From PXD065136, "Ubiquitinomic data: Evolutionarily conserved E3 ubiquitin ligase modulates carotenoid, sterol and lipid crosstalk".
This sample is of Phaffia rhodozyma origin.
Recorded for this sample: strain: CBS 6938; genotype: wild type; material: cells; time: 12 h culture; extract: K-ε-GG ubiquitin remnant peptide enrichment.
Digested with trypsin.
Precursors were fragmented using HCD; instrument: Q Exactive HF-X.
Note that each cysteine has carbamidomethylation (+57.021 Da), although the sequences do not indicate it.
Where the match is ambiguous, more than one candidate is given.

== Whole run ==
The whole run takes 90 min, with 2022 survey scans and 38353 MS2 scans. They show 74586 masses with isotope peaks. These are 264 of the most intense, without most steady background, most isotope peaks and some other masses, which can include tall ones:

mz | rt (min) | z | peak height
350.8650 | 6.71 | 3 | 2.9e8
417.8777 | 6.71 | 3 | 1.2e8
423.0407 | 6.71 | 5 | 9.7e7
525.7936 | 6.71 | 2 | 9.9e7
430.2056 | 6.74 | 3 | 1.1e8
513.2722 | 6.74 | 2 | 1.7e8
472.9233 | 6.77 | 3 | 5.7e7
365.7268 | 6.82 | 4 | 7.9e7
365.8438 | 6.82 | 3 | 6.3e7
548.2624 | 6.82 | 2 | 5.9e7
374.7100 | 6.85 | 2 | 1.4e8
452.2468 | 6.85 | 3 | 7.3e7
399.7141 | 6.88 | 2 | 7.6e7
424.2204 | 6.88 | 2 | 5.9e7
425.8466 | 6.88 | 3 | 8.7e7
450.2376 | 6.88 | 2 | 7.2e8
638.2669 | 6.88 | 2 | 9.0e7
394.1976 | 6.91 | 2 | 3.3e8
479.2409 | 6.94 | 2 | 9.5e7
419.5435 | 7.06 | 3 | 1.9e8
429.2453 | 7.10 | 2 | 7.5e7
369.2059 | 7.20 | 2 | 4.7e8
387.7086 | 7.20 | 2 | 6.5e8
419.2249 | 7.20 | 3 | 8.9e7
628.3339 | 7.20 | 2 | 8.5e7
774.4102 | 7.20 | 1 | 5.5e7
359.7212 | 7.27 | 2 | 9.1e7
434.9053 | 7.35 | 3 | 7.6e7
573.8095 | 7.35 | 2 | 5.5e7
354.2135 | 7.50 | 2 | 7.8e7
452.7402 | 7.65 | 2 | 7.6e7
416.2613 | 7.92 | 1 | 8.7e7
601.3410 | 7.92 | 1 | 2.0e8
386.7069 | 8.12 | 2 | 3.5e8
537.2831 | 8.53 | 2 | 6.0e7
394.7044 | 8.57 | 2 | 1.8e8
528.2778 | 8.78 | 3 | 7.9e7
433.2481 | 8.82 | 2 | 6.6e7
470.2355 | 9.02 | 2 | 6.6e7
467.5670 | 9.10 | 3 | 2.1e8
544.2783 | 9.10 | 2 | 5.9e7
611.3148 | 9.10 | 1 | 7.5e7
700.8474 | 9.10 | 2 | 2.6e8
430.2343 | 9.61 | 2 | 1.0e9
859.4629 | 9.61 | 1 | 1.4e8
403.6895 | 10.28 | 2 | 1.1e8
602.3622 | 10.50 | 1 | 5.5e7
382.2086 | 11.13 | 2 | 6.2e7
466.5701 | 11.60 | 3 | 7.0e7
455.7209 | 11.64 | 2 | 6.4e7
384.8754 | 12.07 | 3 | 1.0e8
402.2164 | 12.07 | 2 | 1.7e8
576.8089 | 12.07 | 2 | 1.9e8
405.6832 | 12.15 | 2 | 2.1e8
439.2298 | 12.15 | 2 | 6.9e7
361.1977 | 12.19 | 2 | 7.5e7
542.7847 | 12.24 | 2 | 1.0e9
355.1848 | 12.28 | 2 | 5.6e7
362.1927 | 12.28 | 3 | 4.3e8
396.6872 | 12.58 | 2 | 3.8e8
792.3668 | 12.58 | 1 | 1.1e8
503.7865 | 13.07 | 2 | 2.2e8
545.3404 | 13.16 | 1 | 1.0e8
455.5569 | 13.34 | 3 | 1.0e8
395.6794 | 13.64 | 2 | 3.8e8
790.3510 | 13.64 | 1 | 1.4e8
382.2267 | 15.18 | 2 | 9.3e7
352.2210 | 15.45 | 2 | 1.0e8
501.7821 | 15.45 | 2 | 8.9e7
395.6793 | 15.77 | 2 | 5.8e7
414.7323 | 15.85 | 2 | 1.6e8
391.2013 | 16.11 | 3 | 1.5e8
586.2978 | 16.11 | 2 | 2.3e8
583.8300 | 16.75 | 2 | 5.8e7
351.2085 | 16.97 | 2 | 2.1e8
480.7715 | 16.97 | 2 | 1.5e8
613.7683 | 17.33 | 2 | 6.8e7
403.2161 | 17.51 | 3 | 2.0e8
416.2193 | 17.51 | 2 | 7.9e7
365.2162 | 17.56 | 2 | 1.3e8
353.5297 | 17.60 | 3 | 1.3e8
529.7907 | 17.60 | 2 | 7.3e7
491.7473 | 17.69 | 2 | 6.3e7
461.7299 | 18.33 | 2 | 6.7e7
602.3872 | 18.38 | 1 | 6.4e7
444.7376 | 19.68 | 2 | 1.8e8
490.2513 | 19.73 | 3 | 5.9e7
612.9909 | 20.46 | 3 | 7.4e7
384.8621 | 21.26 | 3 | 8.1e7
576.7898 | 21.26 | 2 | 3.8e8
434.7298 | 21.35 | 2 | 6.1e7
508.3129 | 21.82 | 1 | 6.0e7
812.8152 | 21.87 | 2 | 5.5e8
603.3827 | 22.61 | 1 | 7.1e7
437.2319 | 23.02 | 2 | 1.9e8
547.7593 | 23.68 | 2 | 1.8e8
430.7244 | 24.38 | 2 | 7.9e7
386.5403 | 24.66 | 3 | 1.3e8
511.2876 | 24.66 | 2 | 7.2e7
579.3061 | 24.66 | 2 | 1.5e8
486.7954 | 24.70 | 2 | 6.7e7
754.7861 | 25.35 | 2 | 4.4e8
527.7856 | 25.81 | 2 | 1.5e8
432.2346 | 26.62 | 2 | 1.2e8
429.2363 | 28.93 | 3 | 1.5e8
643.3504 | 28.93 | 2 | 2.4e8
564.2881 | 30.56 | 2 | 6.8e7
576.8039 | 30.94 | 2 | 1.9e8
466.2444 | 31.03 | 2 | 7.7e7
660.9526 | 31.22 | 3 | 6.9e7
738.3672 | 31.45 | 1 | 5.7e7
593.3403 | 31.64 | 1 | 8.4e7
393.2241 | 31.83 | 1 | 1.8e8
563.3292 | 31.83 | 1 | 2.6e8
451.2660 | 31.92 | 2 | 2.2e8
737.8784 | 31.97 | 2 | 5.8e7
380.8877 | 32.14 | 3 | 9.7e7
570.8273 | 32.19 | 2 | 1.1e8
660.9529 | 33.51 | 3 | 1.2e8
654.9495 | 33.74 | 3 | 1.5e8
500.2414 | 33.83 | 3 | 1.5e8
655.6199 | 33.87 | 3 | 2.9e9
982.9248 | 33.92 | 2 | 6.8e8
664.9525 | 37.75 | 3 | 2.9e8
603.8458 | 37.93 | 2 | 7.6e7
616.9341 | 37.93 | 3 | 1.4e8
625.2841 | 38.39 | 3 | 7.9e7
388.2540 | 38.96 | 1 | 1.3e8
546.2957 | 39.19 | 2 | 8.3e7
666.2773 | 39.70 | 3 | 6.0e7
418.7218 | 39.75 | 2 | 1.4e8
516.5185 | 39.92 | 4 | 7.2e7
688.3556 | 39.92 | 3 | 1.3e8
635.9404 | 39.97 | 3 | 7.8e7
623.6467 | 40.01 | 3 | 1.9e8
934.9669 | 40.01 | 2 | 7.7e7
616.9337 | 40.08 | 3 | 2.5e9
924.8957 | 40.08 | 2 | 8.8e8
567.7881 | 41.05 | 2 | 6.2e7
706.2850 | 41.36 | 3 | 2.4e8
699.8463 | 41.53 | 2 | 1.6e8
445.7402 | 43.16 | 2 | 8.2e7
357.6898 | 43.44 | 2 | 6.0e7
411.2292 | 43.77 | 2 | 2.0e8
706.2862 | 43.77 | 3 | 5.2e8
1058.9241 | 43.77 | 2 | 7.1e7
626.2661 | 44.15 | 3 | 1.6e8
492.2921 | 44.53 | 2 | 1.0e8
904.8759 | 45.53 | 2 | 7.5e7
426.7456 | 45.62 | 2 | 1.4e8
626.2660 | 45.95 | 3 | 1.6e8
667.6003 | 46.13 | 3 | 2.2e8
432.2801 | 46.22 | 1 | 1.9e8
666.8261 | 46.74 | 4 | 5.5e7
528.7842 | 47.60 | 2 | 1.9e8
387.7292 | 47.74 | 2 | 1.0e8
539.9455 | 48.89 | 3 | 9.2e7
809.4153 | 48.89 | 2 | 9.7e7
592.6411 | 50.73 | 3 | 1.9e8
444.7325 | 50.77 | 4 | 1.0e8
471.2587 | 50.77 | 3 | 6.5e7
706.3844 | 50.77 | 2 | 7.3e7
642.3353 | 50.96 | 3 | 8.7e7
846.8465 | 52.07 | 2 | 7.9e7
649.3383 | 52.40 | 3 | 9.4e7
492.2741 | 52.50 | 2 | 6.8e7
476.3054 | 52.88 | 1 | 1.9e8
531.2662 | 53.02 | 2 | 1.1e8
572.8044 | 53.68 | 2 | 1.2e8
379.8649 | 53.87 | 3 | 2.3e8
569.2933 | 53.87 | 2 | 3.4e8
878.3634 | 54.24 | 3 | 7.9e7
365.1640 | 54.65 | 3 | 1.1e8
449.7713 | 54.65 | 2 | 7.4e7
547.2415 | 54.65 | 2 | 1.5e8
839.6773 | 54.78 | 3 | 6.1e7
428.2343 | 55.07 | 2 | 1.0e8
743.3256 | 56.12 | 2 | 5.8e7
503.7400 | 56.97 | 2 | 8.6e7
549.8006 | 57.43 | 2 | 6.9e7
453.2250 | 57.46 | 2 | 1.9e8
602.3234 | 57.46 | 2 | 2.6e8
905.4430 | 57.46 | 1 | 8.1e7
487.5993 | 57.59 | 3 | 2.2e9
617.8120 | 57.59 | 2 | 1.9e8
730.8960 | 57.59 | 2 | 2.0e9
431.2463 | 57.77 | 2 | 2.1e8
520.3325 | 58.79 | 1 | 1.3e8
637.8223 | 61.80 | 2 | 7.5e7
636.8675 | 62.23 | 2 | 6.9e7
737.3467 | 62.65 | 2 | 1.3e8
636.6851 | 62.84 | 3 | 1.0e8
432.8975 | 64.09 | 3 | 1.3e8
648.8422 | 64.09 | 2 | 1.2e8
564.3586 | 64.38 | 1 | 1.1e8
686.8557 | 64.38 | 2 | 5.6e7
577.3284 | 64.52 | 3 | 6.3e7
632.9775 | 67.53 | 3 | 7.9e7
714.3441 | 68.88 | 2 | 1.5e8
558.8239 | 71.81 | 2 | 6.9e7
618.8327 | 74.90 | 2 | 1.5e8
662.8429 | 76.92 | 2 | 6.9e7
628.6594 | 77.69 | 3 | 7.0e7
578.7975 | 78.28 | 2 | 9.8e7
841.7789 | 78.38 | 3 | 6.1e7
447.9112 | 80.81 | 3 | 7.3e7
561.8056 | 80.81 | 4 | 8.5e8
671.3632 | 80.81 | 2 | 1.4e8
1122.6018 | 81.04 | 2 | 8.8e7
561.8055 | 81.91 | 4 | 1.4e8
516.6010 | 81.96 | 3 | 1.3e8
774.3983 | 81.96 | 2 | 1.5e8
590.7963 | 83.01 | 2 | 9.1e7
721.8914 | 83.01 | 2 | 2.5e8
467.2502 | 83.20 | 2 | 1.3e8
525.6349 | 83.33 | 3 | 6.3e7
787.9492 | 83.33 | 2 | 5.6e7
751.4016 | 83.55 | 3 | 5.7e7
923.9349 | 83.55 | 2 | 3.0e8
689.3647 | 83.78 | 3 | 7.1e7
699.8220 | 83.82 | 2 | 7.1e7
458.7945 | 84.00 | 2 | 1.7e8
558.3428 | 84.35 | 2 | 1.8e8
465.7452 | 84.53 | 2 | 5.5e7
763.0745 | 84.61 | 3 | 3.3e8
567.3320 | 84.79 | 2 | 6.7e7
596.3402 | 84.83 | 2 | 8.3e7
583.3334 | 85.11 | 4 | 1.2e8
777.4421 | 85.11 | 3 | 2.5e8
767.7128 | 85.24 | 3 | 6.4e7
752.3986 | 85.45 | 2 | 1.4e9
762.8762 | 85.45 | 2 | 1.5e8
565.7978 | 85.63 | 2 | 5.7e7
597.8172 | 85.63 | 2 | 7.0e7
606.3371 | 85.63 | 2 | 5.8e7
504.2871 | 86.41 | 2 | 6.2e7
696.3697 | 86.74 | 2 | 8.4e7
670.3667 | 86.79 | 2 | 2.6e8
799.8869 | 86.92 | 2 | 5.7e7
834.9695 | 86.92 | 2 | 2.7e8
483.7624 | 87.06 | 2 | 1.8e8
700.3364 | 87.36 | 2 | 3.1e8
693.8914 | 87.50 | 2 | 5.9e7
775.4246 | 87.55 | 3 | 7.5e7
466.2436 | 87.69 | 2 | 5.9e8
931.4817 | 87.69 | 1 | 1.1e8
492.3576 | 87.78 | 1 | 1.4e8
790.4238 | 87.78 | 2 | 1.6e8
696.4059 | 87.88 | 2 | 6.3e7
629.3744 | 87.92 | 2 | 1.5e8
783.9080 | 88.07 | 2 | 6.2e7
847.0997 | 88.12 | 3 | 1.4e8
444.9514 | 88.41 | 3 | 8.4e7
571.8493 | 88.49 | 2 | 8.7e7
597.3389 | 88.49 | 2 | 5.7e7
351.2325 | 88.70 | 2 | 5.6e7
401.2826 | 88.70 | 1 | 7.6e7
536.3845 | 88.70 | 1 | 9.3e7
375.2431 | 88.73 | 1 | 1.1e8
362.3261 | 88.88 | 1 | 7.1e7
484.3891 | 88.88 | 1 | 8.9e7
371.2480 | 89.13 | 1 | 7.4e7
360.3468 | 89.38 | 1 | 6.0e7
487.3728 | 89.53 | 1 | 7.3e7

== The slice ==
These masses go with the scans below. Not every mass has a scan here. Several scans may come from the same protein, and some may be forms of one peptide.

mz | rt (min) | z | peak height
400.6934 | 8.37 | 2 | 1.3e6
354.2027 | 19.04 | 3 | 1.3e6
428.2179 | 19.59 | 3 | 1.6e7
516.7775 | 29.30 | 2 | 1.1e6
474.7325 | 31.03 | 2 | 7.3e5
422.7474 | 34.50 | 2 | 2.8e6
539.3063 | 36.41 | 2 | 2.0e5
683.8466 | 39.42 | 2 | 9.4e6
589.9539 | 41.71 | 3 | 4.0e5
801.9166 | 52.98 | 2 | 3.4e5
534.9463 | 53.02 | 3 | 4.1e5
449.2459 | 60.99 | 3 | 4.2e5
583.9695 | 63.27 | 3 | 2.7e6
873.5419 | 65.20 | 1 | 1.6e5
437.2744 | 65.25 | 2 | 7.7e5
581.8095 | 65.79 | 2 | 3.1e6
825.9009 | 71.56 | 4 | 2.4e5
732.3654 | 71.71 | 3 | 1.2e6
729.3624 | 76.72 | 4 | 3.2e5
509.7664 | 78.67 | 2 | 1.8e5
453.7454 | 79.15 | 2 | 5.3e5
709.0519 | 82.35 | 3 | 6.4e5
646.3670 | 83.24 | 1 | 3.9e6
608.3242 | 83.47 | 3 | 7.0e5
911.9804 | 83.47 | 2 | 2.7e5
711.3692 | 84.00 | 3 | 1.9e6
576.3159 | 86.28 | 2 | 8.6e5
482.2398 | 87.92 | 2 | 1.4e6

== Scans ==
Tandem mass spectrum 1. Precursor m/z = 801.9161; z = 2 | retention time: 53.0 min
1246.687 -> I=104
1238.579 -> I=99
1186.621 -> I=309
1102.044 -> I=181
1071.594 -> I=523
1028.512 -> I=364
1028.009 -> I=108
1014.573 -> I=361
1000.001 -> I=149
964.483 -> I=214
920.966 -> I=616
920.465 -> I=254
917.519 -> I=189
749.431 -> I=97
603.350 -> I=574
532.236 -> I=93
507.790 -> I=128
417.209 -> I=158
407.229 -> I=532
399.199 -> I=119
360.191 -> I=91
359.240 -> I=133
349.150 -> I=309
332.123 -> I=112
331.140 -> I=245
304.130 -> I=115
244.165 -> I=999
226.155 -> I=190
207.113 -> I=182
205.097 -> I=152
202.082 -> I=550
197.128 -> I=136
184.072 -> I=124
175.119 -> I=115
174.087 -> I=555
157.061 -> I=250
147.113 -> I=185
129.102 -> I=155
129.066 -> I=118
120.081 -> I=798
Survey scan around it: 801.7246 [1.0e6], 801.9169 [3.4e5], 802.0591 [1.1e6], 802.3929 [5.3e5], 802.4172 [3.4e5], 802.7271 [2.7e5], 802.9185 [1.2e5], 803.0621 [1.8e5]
Potential peptides:
1. SSK(gg)DGPPAYNIALR | 0.99
Protein: Golgi-associated protein/Nedd4 WW domain-binding protein (A0A0F7SST6, Phaffia rhodozyma)
Peak labels: 1071.594: y10 | 1014.573: y9 | 1186.621: y11 | 349.150: internal-AYN | 157.061: b2-H2O | 917.519: y8 | 417.209: b3 | 359.240: y3 | 507.790: y9^2 | 399.199: b3-H2O | 175.119: y1 | 749.431: y6 | 532.236: b4

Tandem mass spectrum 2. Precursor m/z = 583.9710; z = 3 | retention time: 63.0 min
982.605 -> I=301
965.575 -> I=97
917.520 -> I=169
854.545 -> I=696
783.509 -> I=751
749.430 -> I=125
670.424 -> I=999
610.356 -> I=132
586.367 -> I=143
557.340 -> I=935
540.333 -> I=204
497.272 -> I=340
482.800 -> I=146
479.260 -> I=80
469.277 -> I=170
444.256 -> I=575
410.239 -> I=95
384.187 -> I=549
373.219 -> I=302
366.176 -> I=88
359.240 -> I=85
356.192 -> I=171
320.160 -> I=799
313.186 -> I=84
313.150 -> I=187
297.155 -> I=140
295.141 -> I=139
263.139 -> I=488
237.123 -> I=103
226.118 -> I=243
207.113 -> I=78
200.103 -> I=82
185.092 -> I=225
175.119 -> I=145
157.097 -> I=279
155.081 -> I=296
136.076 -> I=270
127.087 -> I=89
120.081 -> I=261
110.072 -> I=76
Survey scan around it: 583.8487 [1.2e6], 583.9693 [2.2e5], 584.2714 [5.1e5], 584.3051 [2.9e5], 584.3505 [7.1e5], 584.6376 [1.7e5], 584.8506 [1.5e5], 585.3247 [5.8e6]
Compared with scan 1, this peptide measures about 147.07 Da heavier. The peaks in common include scan 1's y1, y3, y6 and y8.
Potential peptides:
1. FSSK(gg)DGPPAYNIALR | 0.80
2. other | 0.20
Protein: Golgi-associated protein/Nedd4 WW domain-binding protein (A0A0F7SST6, Phaffia rhodozyma), if the peptide is right
Peak labels: 136.076: immonium Y | 120.081: immonium F | 917.520: y8 | 175.119: y1 | 586.367: y5 | 749.430: y6 | 359.240: y3 | 207.113: a2

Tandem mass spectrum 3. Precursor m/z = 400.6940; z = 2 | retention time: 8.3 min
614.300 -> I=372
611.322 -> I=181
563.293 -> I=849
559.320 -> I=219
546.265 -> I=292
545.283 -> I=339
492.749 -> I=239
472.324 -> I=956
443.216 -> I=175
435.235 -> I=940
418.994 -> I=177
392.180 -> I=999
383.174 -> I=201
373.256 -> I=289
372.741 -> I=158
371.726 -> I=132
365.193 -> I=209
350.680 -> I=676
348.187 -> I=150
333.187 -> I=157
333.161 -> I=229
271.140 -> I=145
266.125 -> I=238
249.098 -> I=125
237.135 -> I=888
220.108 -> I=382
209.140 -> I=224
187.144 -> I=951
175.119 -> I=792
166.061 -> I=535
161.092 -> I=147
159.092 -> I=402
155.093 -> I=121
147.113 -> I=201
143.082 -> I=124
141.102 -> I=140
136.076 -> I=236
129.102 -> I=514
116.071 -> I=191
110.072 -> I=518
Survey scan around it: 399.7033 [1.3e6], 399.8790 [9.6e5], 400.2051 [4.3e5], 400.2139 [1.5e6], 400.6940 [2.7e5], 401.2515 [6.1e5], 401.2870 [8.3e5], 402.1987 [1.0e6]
Potential peptides:
1. WGSHTGR | 0.90
Protein: WD40 repeat stress protein/actin interacting protein (A0A0F7SWD4, Phaffia rhodozyma)
Peak labels: 392.180: parent-NH3^2 | 175.119: y1 | 110.072: immonium H | 159.092: immonium W | 614.300: y6 | 333.187: y3

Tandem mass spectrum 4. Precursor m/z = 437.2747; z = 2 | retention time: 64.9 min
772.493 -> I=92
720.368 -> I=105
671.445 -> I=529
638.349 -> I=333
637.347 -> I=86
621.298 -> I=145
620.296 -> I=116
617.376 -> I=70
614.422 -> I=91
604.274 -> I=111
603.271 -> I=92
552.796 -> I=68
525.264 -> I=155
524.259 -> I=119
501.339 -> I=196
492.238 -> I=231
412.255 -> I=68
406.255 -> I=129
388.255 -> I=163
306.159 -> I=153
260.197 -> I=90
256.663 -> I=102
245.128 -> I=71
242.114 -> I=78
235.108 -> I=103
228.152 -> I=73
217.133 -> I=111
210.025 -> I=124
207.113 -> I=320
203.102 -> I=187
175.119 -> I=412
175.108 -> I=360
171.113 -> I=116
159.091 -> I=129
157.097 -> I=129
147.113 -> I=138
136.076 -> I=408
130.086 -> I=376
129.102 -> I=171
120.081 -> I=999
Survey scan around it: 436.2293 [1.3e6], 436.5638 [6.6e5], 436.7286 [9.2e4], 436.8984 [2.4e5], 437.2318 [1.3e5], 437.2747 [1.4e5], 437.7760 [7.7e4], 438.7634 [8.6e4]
Potential peptides:
1. TTGLLGALK | 0.99
Protein: Snf2-family atp dependent chromatin remodeling factor snf21 (A0A0F7SHL0, Phaffia rhodozyma)
Peak labels: 671.445: y7 | 130.086: y1-NH3 | 175.108: a2 | 501.339: y5 | 203.102: b2 | 129.102: y1-H2O | 388.255: y4 | 147.113: y1 | 772.493: y8 | 614.422: y6 | 260.197: y2 | 242.114: b3-H2O

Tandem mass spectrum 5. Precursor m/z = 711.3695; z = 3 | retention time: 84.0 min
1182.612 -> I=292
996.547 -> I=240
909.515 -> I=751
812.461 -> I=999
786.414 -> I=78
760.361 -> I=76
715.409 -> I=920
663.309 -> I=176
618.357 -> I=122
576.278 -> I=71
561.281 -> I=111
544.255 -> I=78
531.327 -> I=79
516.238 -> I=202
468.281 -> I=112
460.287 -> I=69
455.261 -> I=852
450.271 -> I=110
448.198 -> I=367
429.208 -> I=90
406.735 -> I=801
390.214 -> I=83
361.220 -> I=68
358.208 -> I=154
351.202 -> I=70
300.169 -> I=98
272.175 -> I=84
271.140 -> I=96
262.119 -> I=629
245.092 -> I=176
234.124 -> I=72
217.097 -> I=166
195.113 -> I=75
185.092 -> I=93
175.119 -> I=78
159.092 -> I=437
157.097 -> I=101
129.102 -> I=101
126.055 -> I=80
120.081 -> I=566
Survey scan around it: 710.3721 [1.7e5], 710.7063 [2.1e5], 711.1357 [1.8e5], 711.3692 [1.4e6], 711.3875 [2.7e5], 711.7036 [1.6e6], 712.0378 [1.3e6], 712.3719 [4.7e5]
Potential peptides:
1. FNWLFK(gg)GESPPPSAVVSR | 0.99
Protein: Arylacetamide deacetylase (A0A0F7SF64, Phaffia rhodozyma)
Peak labels: 812.461: y8 | 715.409: y7 | 455.261: y9^2 | 406.735: y8^2 | 909.515: y9 | 262.119: b2 | 120.081: immonium F | 159.092: immonium W | 448.198: b3 | 1182.612: y12 | 996.547: y10 | 516.238: internal-K(gg)GES | 245.092: b2-NH3 | 358.208: y7^2 | 618.357: y6 | 561.281: b4 | 157.097: internal-SP-CO | 300.169: internal-WL | 185.092: internal-SP | 429.208: internal-K(gg)GE | 272.175: internal-WL-CO | 390.214: internal-FK(gg) | 531.327: y5 | 544.255: b4-NH3 | 175.119: y1 | 786.414: y14^2 | 195.113: internal-PP | 234.124: a2 | 576.278: internal-FK(gg)GE | 460.287: y4 | 361.220: y3

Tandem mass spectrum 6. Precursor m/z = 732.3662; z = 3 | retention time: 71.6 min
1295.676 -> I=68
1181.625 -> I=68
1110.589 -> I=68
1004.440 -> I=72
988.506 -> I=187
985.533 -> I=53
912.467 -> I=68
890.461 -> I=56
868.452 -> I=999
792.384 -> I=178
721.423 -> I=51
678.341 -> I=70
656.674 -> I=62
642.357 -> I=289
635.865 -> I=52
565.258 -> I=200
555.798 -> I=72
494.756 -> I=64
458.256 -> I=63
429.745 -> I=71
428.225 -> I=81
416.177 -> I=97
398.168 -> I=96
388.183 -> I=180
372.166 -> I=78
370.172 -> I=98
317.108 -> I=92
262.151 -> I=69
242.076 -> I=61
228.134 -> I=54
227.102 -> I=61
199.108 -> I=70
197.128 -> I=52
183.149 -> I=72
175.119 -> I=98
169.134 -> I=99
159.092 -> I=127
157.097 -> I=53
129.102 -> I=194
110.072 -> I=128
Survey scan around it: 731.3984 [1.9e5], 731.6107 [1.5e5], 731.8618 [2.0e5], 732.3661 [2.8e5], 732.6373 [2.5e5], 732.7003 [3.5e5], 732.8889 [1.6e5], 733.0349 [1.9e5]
Potential peptides:
1. GSDGVWANLNAK(gg)PEPEQIR | 0.90
Protein: Golgi-associated protein/Nedd4 WW domain-binding protein (A0A0F7SST6, Phaffia rhodozyma)
Peak labels: 868.452: y7 | 642.357: y5 | 129.102: internal-GV-CO | 388.183: a5 | 159.092: immonium W | 175.119: y1 | 416.177: b5 | 398.168: b5-H2O | 317.108: b4 | 428.225: internal-NAK(gg) | 372.166: internal-WAN | 555.798: y8^2 | 199.108: internal-PE-CO | 1181.625: y9 | 1295.676: y10 | 1110.589: y8 | 227.102: internal-PE | 242.076: b3-H2O | 890.461: y14^2 | 228.134: internal-NL | 157.097: internal-GV

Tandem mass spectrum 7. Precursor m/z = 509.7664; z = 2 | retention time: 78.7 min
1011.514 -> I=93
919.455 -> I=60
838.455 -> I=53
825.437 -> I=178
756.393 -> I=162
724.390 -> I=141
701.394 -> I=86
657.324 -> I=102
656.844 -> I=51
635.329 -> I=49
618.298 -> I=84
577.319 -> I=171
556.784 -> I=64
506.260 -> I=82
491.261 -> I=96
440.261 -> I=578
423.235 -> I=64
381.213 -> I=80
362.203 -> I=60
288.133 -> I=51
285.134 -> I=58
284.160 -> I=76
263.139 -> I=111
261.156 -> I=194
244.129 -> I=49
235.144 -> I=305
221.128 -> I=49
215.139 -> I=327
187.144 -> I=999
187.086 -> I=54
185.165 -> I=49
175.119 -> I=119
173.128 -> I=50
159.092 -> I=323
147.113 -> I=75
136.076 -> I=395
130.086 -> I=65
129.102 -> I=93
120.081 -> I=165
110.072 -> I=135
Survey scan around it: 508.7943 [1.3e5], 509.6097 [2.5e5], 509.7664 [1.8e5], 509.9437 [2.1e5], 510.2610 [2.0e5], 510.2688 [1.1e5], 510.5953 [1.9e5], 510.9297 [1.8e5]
Potential peptides:
1. VYVFEFSK | 0.99
Protein: WD40 repeat stress protein/actin interacting protein (A0A0F7SWD4, Phaffia rhodozyma)
Peak labels: 136.076: immonium Y | 235.144: a2 | 120.081: immonium F | 756.393: y6 | 263.139: b2 | 657.324: y5 | 491.261: b4-H2O | 129.102: y1-H2O | 381.213: y3 | 147.113: y1 | 130.086: y1-NH3 | 919.455: y7 | 362.203: b3
Further peaks fit a co-eluting peptide: TLVTTWTFHPPAR [z=3] - 175.119: y1 | 215.139: b2 | 440.261: y4 | 577.319: y5 | 724.390: y6 | 825.437: y7 | 1011.514: y8

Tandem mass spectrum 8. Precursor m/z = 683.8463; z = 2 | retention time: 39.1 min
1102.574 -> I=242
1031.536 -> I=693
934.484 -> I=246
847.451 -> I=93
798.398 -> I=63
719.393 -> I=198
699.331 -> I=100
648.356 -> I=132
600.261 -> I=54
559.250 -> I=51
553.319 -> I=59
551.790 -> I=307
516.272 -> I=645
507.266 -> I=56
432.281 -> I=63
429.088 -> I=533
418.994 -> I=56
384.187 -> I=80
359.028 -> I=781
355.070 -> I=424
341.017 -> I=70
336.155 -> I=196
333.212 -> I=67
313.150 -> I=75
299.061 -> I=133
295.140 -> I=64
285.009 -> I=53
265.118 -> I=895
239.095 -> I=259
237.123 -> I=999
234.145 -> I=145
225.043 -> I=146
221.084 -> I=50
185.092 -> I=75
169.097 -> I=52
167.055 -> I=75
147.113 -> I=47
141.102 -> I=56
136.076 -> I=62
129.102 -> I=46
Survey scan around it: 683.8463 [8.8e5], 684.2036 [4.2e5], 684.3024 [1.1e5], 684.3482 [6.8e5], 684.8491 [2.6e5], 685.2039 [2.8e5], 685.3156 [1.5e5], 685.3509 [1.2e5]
Potential peptides:
1. TYAPSQASEVVSK | 0.99
Protein: Coatomer subunit beta' (A0A0F7SM21, Phaffia rhodozyma)
Peak labels: 237.123: a2 | 265.118: b2 | 1031.536: y10 | 516.272: y10^2 | 551.790: y11^2 | 934.484: y9 | 1102.574: y11 | 719.393: y7 | 336.155: b3 | 234.145: y2 | 648.356: y6 | 847.451: y8 | 384.187: internal-APSQ | 185.092: internal-PS | 313.150: internal-PSQ | 333.212: y3 | 295.140: internal-PSQ-H2O | 432.281: y4 | 136.076: immonium Y | 141.102: internal-AP-CO | 507.266: y10-H2O^2 | 600.261: internal-PSQASE | 169.097: internal-AP | 147.113: y1 | 129.102: y1-H2O

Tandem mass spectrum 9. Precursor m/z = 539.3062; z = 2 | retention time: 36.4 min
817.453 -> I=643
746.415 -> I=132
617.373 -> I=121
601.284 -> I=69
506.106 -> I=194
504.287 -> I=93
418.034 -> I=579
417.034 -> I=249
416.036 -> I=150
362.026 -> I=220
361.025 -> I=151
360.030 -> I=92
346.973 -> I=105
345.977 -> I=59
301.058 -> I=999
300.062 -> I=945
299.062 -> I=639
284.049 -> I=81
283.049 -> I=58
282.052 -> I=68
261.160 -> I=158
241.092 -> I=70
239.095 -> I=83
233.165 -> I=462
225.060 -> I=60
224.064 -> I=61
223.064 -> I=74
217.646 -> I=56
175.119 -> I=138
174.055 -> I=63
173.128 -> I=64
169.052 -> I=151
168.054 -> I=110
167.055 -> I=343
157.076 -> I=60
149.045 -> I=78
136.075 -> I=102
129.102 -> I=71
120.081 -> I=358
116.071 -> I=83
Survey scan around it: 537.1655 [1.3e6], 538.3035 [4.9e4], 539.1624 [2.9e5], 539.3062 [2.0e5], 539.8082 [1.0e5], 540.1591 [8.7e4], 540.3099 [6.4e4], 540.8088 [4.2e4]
Potential peptides:
1. FIAELK(gg)SR | 0.99
Protein: Arylacetamide deacetylase (A0A0F7SF64, Phaffia rhodozyma)
Peak labels: 817.453: y6 | 233.165: a2 | 120.081: immonium F | 261.160: b2 | 175.119: y1 | 746.415: y5 | 617.373: y4 | 504.287: y3

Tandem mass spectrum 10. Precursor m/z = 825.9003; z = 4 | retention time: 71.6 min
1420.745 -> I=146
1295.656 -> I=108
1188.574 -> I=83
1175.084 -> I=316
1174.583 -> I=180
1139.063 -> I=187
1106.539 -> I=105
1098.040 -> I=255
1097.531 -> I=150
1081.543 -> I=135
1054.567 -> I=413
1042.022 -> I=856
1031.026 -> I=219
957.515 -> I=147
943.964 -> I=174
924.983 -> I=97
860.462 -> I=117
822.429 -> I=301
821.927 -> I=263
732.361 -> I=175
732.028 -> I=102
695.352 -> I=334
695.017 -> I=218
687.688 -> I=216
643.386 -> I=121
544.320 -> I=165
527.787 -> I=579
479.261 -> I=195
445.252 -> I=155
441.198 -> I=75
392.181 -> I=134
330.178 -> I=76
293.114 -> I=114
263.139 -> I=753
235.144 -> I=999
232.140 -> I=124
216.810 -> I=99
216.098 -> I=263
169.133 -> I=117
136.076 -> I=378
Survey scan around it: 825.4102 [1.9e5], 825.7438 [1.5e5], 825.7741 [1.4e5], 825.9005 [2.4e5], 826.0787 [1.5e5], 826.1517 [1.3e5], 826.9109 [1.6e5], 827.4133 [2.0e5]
Potential peptides:
1. TNSTSTSSSVADTPDVK(gg)SDAAEILHENRPR as its M+1 isotope | 0.60
2. other | 0.40
Protein: Arylacetamide deacetylase (A0A0F7SF64, Phaffia rhodozyma), if the peptide is right
Peak labels: 1175.084: y20^2 isotope | 216.098: b2 | 1031.026: y17^2 | 687.688: y17^3 | 1139.063: y19^2 | 1174.583: y20^2 | 1081.543: y18^2 | 924.983: y15^2

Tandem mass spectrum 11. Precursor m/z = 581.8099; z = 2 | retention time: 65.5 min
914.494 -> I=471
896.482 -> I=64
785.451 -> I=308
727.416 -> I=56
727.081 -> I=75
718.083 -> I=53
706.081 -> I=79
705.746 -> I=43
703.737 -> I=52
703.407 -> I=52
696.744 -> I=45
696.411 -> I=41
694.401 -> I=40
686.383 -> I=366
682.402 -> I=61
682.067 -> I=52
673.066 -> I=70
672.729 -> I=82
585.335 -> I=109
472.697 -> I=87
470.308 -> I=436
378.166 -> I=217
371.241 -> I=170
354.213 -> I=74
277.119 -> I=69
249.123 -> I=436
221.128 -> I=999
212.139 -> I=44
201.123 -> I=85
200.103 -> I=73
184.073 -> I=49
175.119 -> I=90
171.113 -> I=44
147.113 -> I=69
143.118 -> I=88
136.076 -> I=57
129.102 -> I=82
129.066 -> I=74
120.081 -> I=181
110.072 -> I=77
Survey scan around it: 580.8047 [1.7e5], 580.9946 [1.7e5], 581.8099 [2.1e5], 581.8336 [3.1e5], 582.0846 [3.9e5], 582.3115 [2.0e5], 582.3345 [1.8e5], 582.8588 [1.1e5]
Potential peptides:
1. TFEVTDVPVR | 0.99
Protein: Coatomer subunit beta' (A0A0F7SM21, Phaffia rhodozyma)
Peak labels: 221.128: a2 | 914.494: y8 | 249.123: b2 | 470.308: y4 | 686.383: y6 | 785.451: y7 | 378.166: b3 | 120.081: immonium F | 371.241: y3 | 585.335: y5 | 175.119: y1 | 201.123: internal-VT | 354.213: y3-NH3 | 277.119: internal-FE | 896.482: y8-H2O

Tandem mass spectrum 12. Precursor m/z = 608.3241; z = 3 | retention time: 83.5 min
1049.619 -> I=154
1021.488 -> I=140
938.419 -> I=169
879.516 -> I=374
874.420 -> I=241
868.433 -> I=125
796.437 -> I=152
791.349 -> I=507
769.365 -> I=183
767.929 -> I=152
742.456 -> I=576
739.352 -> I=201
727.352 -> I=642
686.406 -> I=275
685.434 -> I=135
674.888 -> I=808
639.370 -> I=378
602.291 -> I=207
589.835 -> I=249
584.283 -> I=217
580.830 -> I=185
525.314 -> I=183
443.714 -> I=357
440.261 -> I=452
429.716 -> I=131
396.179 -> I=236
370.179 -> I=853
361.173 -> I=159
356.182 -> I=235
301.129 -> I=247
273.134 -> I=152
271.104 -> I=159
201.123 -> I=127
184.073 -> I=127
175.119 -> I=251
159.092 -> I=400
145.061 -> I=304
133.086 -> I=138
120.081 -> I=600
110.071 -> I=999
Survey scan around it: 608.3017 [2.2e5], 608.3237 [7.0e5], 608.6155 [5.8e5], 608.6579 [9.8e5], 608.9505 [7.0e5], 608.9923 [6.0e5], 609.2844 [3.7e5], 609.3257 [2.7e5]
Potential peptides:
1. SGSGWAVEGLHGGVLLGAR | 0.99
Protein: Coatomer subunit beta' (A0A0F7SM21, Phaffia rhodozyma)
Peak labels: 110.071: immonium H | 674.888: y14^2 | 742.456: y8 | 440.261: y9^2 | 159.092: immonium W | 639.370: y13^2 | 879.516: y9 | 145.061: b2 | 175.119: y1 | 589.835: y12^2 | 580.830: y12-H2O^2 | 525.314: y11^2 | 271.104: b4-H2O | 1049.619: y11 | 796.437: y16^2 | 767.929: y15^2 | 685.434: y7
Further peaks fit a co-eluting peptide: HYSLTHFFPWM(ox)GER [z=3] - 301.129: b2 | 602.291: b5 | 739.352: b6 | 791.349: y6 | 938.419: y7

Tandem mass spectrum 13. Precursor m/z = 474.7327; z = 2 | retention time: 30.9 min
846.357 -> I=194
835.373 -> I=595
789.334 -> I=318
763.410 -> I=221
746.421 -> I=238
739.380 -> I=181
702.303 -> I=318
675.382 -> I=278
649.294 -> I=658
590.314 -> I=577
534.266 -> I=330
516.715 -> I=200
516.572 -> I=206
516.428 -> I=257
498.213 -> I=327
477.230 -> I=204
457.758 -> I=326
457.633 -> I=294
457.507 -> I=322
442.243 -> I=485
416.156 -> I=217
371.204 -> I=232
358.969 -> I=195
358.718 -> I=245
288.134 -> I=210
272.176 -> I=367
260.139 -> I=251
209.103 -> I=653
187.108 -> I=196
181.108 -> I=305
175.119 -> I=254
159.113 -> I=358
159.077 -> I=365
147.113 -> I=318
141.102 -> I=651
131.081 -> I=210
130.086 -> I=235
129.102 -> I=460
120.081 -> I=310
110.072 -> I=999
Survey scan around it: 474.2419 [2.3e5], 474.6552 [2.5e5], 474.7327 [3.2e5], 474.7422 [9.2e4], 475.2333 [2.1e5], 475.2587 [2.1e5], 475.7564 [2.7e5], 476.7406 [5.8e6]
Potential peptides:
1. IWDYHSK | 0.95
Protein: Coatomer subunit beta' (A0A0F7SM21, Phaffia rhodozyma)
Peak labels: 110.072: immonium H | 649.294: y5 | 835.373: y6 | 129.102: y1-H2O | 272.176: a2 | 534.266: y4 | 147.113: y1 | 130.086: y1-NH3 | 371.204: y3 | 416.156: internal-DYH
Further peaks fit a co-eluting peptide: TGSGFCYR [z=2] - 159.077: b2 | 175.119: y1 | 498.213: y3 | 702.303: y5 | 789.334: y6 | 846.357: y7

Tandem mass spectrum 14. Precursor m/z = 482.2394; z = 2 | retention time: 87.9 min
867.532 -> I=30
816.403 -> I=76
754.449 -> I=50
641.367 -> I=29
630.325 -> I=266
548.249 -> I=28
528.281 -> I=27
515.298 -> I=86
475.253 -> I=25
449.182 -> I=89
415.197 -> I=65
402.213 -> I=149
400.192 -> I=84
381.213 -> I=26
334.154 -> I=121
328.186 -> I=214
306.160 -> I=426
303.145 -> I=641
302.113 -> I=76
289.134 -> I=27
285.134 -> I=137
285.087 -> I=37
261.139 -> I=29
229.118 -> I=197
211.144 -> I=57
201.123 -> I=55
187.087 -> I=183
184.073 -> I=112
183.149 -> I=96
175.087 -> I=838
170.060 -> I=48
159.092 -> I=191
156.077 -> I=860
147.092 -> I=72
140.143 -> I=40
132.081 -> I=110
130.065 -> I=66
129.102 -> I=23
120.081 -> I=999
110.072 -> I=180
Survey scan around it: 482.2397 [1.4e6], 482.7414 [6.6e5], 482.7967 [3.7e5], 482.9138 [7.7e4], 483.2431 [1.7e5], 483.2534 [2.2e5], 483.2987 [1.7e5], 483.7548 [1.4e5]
Potential peptides:
1. FWDIVFH | 0.99
Protein: WD40 repeat stress protein/actin interacting protein (A0A0F7SWD4, Phaffia rhodozyma)
Peak labels: 120.081: immonium F | 156.077: y1 | 303.145: y2 | 306.160: a2 | 630.325: y5 | 328.186: internal-DIV | 229.118: internal-DI | 159.092: immonium W | 110.072: immonium H | 402.213: y3 | 285.134: y2-H2O | 334.154: b2 | 449.182: b3 | 515.298: y4 | 302.113: internal-WD | 816.403: y6 | 415.197: internal-WDI | 201.123: internal-DI-CO | 475.253: internal-DIVF

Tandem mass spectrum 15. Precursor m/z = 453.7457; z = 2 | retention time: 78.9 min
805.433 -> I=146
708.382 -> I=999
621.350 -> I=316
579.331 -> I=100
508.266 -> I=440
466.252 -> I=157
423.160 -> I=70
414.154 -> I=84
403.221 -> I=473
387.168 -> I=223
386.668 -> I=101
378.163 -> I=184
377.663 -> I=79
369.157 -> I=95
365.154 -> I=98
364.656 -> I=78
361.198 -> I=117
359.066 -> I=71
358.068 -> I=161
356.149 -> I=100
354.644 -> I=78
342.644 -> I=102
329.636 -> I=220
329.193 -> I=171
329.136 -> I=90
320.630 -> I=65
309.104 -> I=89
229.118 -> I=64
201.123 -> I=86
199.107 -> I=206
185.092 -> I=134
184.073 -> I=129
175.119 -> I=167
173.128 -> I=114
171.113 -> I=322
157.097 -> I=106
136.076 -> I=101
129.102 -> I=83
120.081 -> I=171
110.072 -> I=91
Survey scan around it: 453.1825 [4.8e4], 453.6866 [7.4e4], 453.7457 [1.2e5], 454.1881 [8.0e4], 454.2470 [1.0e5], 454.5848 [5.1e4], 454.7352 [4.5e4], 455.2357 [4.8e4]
Potential peptides:
1. TPSLFWR | 0.99
Protein: Zn(2)-C6 fungal-type DNA-binding domain (A0A0F7SPG8, Phaffia rhodozyma)
Peak labels: 708.382: y5 | 403.221: y6^2 | 508.266: y3 | 171.113: a2 | 621.350: y4 | 199.107: b2 | 120.081: immonium F | 175.119: y1 | 805.433: y6 | 185.092: internal-PS | 361.198: y2 | 173.128: internal-SL-CO | 157.097: internal-PS-CO | 201.123: internal-SL

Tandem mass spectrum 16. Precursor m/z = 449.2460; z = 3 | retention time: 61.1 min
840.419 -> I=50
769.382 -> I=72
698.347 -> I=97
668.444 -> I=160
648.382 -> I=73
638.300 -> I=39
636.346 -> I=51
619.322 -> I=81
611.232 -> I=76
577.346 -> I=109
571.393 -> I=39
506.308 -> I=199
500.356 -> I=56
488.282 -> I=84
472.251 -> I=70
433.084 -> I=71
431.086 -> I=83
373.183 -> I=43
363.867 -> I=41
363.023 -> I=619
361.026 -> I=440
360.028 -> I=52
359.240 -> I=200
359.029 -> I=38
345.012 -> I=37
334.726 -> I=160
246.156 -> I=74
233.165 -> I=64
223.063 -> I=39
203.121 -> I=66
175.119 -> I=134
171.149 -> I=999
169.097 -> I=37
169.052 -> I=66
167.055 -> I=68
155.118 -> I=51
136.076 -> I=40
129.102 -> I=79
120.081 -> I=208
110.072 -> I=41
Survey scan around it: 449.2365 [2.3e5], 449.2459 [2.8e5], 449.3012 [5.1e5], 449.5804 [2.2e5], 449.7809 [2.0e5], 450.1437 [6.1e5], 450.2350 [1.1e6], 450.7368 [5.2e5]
Potential peptides:
1. TDRVPEAAFLAR | 0.99
Protein: Coatomer subunit beta' (A0A0F7SM21, Phaffia rhodozyma)
Peak labels: 120.081: immonium F | 359.240: y3 | 506.308: y4 | 175.119: y1 | 577.346: y5 | 698.347: b6 | 246.156: y2 | 648.382: y6 | 769.382: b7 | 472.251: b4 | 840.419: b8 | 373.183: b3

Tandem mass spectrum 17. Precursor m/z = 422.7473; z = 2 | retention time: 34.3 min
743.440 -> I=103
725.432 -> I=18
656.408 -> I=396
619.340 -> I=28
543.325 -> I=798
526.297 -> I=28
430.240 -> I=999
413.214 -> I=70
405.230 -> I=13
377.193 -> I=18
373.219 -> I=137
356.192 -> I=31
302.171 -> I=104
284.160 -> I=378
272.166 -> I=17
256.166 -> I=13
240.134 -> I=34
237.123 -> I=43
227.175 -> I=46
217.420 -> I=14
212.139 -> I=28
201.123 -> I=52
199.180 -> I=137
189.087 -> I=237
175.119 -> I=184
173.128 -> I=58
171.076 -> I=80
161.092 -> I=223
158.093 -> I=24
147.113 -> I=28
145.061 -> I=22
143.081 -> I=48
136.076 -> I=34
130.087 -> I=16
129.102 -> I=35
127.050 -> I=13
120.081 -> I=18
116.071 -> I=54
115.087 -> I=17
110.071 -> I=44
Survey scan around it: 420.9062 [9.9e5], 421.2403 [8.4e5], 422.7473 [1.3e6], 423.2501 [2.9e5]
Potential peptides:
1. TSLLGPTR | 0.99
Protein: WD40 repeat stress protein/actin interacting protein (A0A0F7SWD4, Phaffia rhodozyma)
Peak labels: 430.240: y4 | 543.325: y5 | 656.408: y6 | 284.160: b3-H2O | 189.087: b2 | 161.092: a2 | 175.119: y1 | 199.180: internal-LL-CO | 373.219: y3 | 302.171: b3 | 743.440: y7 | 171.076: b2-H2O | 413.214: y4-NH3 | 173.128: internal-SL-CO | 201.123: internal-SL | 227.175: internal-LL | 356.192: y3-NH3 | 526.297: y5-NH3 | 158.093: y1-NH3 | 725.432: y7-H2O | 272.166: y5^2

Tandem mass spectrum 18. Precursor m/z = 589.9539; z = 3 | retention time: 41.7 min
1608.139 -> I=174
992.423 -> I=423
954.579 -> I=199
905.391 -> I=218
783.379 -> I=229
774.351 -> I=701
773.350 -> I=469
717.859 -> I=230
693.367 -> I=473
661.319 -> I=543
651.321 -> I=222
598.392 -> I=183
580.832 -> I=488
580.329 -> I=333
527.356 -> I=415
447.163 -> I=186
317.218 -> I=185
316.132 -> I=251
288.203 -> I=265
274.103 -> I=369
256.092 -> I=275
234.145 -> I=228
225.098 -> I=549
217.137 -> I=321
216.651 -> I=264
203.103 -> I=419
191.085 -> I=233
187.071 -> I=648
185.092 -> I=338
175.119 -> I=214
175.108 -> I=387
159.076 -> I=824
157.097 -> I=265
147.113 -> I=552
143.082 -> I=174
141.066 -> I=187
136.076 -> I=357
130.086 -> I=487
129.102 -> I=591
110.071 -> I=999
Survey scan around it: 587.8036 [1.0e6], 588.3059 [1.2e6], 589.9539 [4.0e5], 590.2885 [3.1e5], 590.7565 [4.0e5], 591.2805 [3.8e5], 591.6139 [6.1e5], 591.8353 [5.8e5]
Potential peptides:
1. TTMITEFNHPQSPHK | 0.90
Protein: Snf2-family atp dependent chromatin remodeling factor snf21 (A0A0F7SHL0, Phaffia rhodozyma)
Peak labels: 110.071: immonium H | 129.102: y1-H2O | 147.113: y1 | 661.319: y11^2 | 130.086: y1-NH3 | 693.367: y6 | 203.103: b2 | 175.108: a2 | 185.092: b2-H2O | 316.132: b3-H2O | 717.859: y12^2 | 783.379: y13^2

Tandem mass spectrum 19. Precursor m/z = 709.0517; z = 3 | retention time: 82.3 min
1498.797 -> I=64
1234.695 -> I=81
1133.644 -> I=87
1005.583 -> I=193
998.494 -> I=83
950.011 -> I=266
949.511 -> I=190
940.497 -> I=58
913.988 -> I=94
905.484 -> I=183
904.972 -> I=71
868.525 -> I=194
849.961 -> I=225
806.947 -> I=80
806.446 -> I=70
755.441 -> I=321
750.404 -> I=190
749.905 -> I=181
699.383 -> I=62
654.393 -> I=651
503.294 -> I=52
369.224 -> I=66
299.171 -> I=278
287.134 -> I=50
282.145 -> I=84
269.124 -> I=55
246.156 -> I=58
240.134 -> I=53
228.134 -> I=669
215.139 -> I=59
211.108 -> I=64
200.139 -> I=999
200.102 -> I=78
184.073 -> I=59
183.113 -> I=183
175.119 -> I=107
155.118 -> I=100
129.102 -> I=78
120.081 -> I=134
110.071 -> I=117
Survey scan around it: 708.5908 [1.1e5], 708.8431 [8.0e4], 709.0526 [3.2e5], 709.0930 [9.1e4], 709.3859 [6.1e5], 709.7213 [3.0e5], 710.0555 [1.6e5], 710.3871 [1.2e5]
Potential peptides:
1. NLAQSITYTQHLTPPTIAR | 0.99
Protein: WD40 repeat stress protein/actin interacting protein (A0A0F7SWD4, Phaffia rhodozyma)
Peak labels: 200.139: a2 | 228.134: b2 | 654.393: y6 | 755.441: y7 | 299.171: b3 | 950.011: y17^2 isotope | 849.961: y15^2 | 868.525: y8 | 1005.583: y9 | 750.404: y13^2 isotope | 949.511: y17^2 | 905.484: y16-NH3^2 | 749.905: y13^2 | 110.071: immonium H | 175.119: y1 | 913.988: y16^2 | 1133.644: y10 | 282.145: b3-NH3 | 1234.695: y11 | 806.947: y14^2 isotope | 200.102: internal-AQ | 806.446: y14^2 | 1498.797: y13 | 211.108: b2-NH3 | 699.383: y12^2 | 215.139: internal-IT | 246.156: y2 | 940.497: b17^2 | 269.124: internal-AQS-H2O | 503.294: y9^2 | 287.134: internal-AQS

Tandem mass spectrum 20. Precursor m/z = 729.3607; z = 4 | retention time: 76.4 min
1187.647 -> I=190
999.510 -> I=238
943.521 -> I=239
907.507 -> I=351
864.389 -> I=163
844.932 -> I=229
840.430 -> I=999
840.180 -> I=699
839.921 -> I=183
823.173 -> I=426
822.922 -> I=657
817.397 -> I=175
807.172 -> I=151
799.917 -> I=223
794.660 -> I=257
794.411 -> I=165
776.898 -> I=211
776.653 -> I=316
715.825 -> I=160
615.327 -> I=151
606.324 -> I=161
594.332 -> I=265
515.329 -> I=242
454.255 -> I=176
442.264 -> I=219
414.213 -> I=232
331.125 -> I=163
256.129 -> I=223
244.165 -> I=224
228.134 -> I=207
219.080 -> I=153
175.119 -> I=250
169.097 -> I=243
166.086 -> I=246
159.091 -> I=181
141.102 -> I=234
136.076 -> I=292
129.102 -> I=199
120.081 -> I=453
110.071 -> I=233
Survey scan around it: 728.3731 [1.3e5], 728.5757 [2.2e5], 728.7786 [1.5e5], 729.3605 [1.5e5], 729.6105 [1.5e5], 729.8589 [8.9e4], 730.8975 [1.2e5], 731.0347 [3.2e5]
Potential peptides:
1. APSMAGDSSIYVHPQGEPFGEK(gg)NIIR | 0.90
Protein: Arylacetamide deacetylase (A0A0F7SF64, Phaffia rhodozyma)
Peak labels: 120.081: immonium F | 136.076: immonium Y | 594.332: y9^2 | 175.119: y1 | 169.097: b2 | 515.329: y4 | 999.510: y16^2 | 141.102: a2 | 110.071: immonium H | 256.129: b3 | 799.917: y13^2 | 228.134: a3 | 1187.647: y9 | 864.389: b17^2 | 331.125: internal-AGDS

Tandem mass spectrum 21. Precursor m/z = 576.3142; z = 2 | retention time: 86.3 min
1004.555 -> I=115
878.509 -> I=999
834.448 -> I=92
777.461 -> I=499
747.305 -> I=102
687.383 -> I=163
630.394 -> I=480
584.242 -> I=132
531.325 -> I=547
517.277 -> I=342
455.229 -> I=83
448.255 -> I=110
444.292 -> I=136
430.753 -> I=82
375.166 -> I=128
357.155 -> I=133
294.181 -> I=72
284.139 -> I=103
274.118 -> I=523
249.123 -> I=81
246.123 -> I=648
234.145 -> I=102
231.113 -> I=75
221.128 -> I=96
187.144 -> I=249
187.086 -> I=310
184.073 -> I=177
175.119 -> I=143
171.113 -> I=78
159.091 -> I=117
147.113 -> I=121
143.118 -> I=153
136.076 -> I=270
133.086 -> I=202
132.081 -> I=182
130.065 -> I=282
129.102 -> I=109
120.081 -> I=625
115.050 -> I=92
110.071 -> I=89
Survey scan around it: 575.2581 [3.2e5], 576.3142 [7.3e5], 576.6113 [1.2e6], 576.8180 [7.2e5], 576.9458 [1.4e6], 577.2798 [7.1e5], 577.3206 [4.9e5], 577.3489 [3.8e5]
Potential peptides:
1. SWTFVSGLVR | 0.99
Protein: Vacuolar H-ATPase V1 sector, subunit G (A0A0F7SKK5, Phaffia rhodozyma)
Peak labels: 878.509: y8 | 246.123: a2 | 120.081: immonium F | 531.325: y5 | 274.118: b2 | 777.461: y7 | 630.394: y6 | 143.118: internal-GL-CO | 175.119: y1 | 444.292: y4 | 357.155: b3-H2O | 375.166: b3 | 159.091: immonium W | 221.128: internal-TF-CO | 430.753: y8-H2O^2 | 249.123: internal-TF | 171.113: internal-GL | 231.113: internal-TF-H2O

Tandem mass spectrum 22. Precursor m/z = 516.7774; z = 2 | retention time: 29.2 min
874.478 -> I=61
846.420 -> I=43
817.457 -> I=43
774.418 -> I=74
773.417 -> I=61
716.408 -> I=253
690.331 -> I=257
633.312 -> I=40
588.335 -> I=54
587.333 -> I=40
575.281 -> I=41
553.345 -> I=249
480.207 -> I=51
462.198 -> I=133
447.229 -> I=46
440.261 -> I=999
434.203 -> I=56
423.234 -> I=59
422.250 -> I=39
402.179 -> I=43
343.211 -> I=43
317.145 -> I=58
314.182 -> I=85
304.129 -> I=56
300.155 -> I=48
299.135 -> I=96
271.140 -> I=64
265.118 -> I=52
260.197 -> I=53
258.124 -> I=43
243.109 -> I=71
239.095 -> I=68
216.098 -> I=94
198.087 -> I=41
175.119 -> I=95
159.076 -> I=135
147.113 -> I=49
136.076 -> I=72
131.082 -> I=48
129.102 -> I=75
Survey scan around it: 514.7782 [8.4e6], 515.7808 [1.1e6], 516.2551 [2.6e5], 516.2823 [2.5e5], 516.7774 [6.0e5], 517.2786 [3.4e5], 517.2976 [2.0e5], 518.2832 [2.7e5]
Potential peptides:
1. TGGTYIPPAR | 0.99
Protein: Mif4g-domain-containing protein (A0A0F7SL93, Phaffia rhodozyma)
Peak labels: 440.261: y4 | 716.408: y6 | 553.345: y5 | 159.076: b2 | 462.198: b5-H2O | 299.135: b4-H2O | 175.119: y1 | 216.098: b3 | 136.076: immonium Y | 874.478: y8 | 423.234: y4-NH3 | 317.145: b4 | 265.118: internal-TY | 480.207: b5 | 131.082: a2 | 343.211: y3 | 817.457: y7 | 575.281: b6-H2O | 198.087: b3-H2O | 422.250: y4-H2O

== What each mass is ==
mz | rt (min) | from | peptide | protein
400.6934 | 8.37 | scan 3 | WGSHTGR | WD40 repeat stress protein/actin interacting protein (A0A0F7SWD4)
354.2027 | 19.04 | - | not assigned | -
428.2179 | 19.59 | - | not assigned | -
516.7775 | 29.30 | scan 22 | TGGTYIPPAR | Mif4g-domain-containing protein (A0A0F7SL93)
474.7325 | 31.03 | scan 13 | IWDYHSK | Coatomer subunit beta' (A0A0F7SM21)
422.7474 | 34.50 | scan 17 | TSLLGPTR | WD40 repeat stress protein/actin interacting protein (A0A0F7SWD4)
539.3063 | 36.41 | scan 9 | FIAELK(gg)SR | Arylacetamide deacetylase (A0A0F7SF64)
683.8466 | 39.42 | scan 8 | TYAPSQASEVVSK | Coatomer subunit beta' (A0A0F7SM21)
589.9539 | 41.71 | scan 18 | TTMITEFNHPQSPHK | Snf2-family atp dependent chromatin remodeling factor snf21 (A0A0F7SHL0)
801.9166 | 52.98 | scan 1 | SSK(gg)DGPPAYNIALR | Golgi-associated protein/Nedd4 WW domain-binding protein (A0A0F7SST6)
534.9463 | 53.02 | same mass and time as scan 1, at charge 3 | SSK(gg)DGPPAYNIALR | Golgi-associated protein/Nedd4 WW domain-binding protein (A0A0F7SST6)
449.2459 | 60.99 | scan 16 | TDRVPEAAFLAR | Coatomer subunit beta' (A0A0F7SM21)
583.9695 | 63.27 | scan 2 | FSSK(gg)DGPPAYNIALR (uncertain) | Golgi-associated protein/Nedd4 WW domain-binding protein (A0A0F7SST6), if the peptide is right
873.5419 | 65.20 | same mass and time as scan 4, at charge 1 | TTGLLGALK | Snf2-family atp dependent chromatin remodeling factor snf21 (A0A0F7SHL0)
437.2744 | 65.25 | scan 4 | TTGLLGALK | Snf2-family atp dependent chromatin remodeling factor snf21 (A0A0F7SHL0)
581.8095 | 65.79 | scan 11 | TFEVTDVPVR | Coatomer subunit beta' (A0A0F7SM21)
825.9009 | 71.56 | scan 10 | TNSTSTSSSVADTPDVK(gg)SDAAEILHENRPR as its M+1 isotope (uncertain) | Arylacetamide deacetylase (A0A0F7SF64), if the peptide is right
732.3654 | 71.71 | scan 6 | GSDGVWANLNAK(gg)PEPEQIR | Golgi-associated protein/Nedd4 WW domain-binding protein (A0A0F7SST6)
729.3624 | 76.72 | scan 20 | APSMAGDSSIYVHPQGEPFGEK(gg)NIIR | Arylacetamide deacetylase (A0A0F7SF64)
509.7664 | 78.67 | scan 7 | VYVFEFSK | WD40 repeat stress protein/actin interacting protein (A0A0F7SWD4)
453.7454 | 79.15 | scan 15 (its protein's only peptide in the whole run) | TPSLFWR | Zn(2)-C6 fungal-type DNA-binding domain (A0A0F7SPG8) (rests on one peptide)
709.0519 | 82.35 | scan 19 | NLAQSITYTQHLTPPTIAR | WD40 repeat stress protein/actin interacting protein (A0A0F7SWD4)
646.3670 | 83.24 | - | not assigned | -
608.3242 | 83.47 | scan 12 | SGSGWAVEGLHGGVLLGAR | Coatomer subunit beta' (A0A0F7SM21)
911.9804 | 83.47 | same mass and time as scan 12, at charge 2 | SGSGWAVEGLHGGVLLGAR | Coatomer subunit beta' (A0A0F7SM21)
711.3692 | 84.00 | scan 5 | FNWLFK(gg)GESPPPSAVVSR | Arylacetamide deacetylase (A0A0F7SF64)
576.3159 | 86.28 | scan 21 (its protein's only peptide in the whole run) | SWTFVSGLVR | Vacuolar H-ATPase V1 sector, subunit G (A0A0F7SKK5) (rests on one peptide)
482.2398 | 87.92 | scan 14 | FWDIVFH | WD40 repeat stress protein/actin interacting protein (A0A0F7SWD4)

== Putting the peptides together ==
- Scans 1 and 6: 2 peptides of Golgi-associated protein/Nedd4 WW domain-binding protein (A0A0F7SST6, Phaffia rhodozyma). These scans cover residues 226-244 and 263-276 of its 629 residues. Scan 2 may belong here too.
- Scans 3, 7, 14, 17 and 19: 5 peptides of WD40 repeat stress protein/actin interacting protein (A0A0F7SWD4, Phaffia rhodozyma). These scans cover residues 47-65, 318-325, 466-473, 532-538 and 604-610 of its 610 residues.
- Scans 4 and 18: 2 peptides of Snf2-family atp dependent chromatin remodeling factor snf21 (A0A0F7SHL0, Phaffia rhodozyma). These scans cover residues 1126-1140 and 1459-1467 of its 1666 residues.
- Scans 5, 9 and 20: 3 peptides of Arylacetamide deacetylase (A0A0F7SF64, Phaffia rhodozyma). These scans cover residues 351-358, 807-832 and 959-976 of its 1070 residues. Scan 10 may belong here too.
- Scans 8, 11, 12, 13 and 16: 5 peptides of Coatomer subunit beta' (A0A0F7SM21, Phaffia rhodozyma). These scans cover residues 52-61, 213-219, 425-443 and 752-776 of its 904 residues.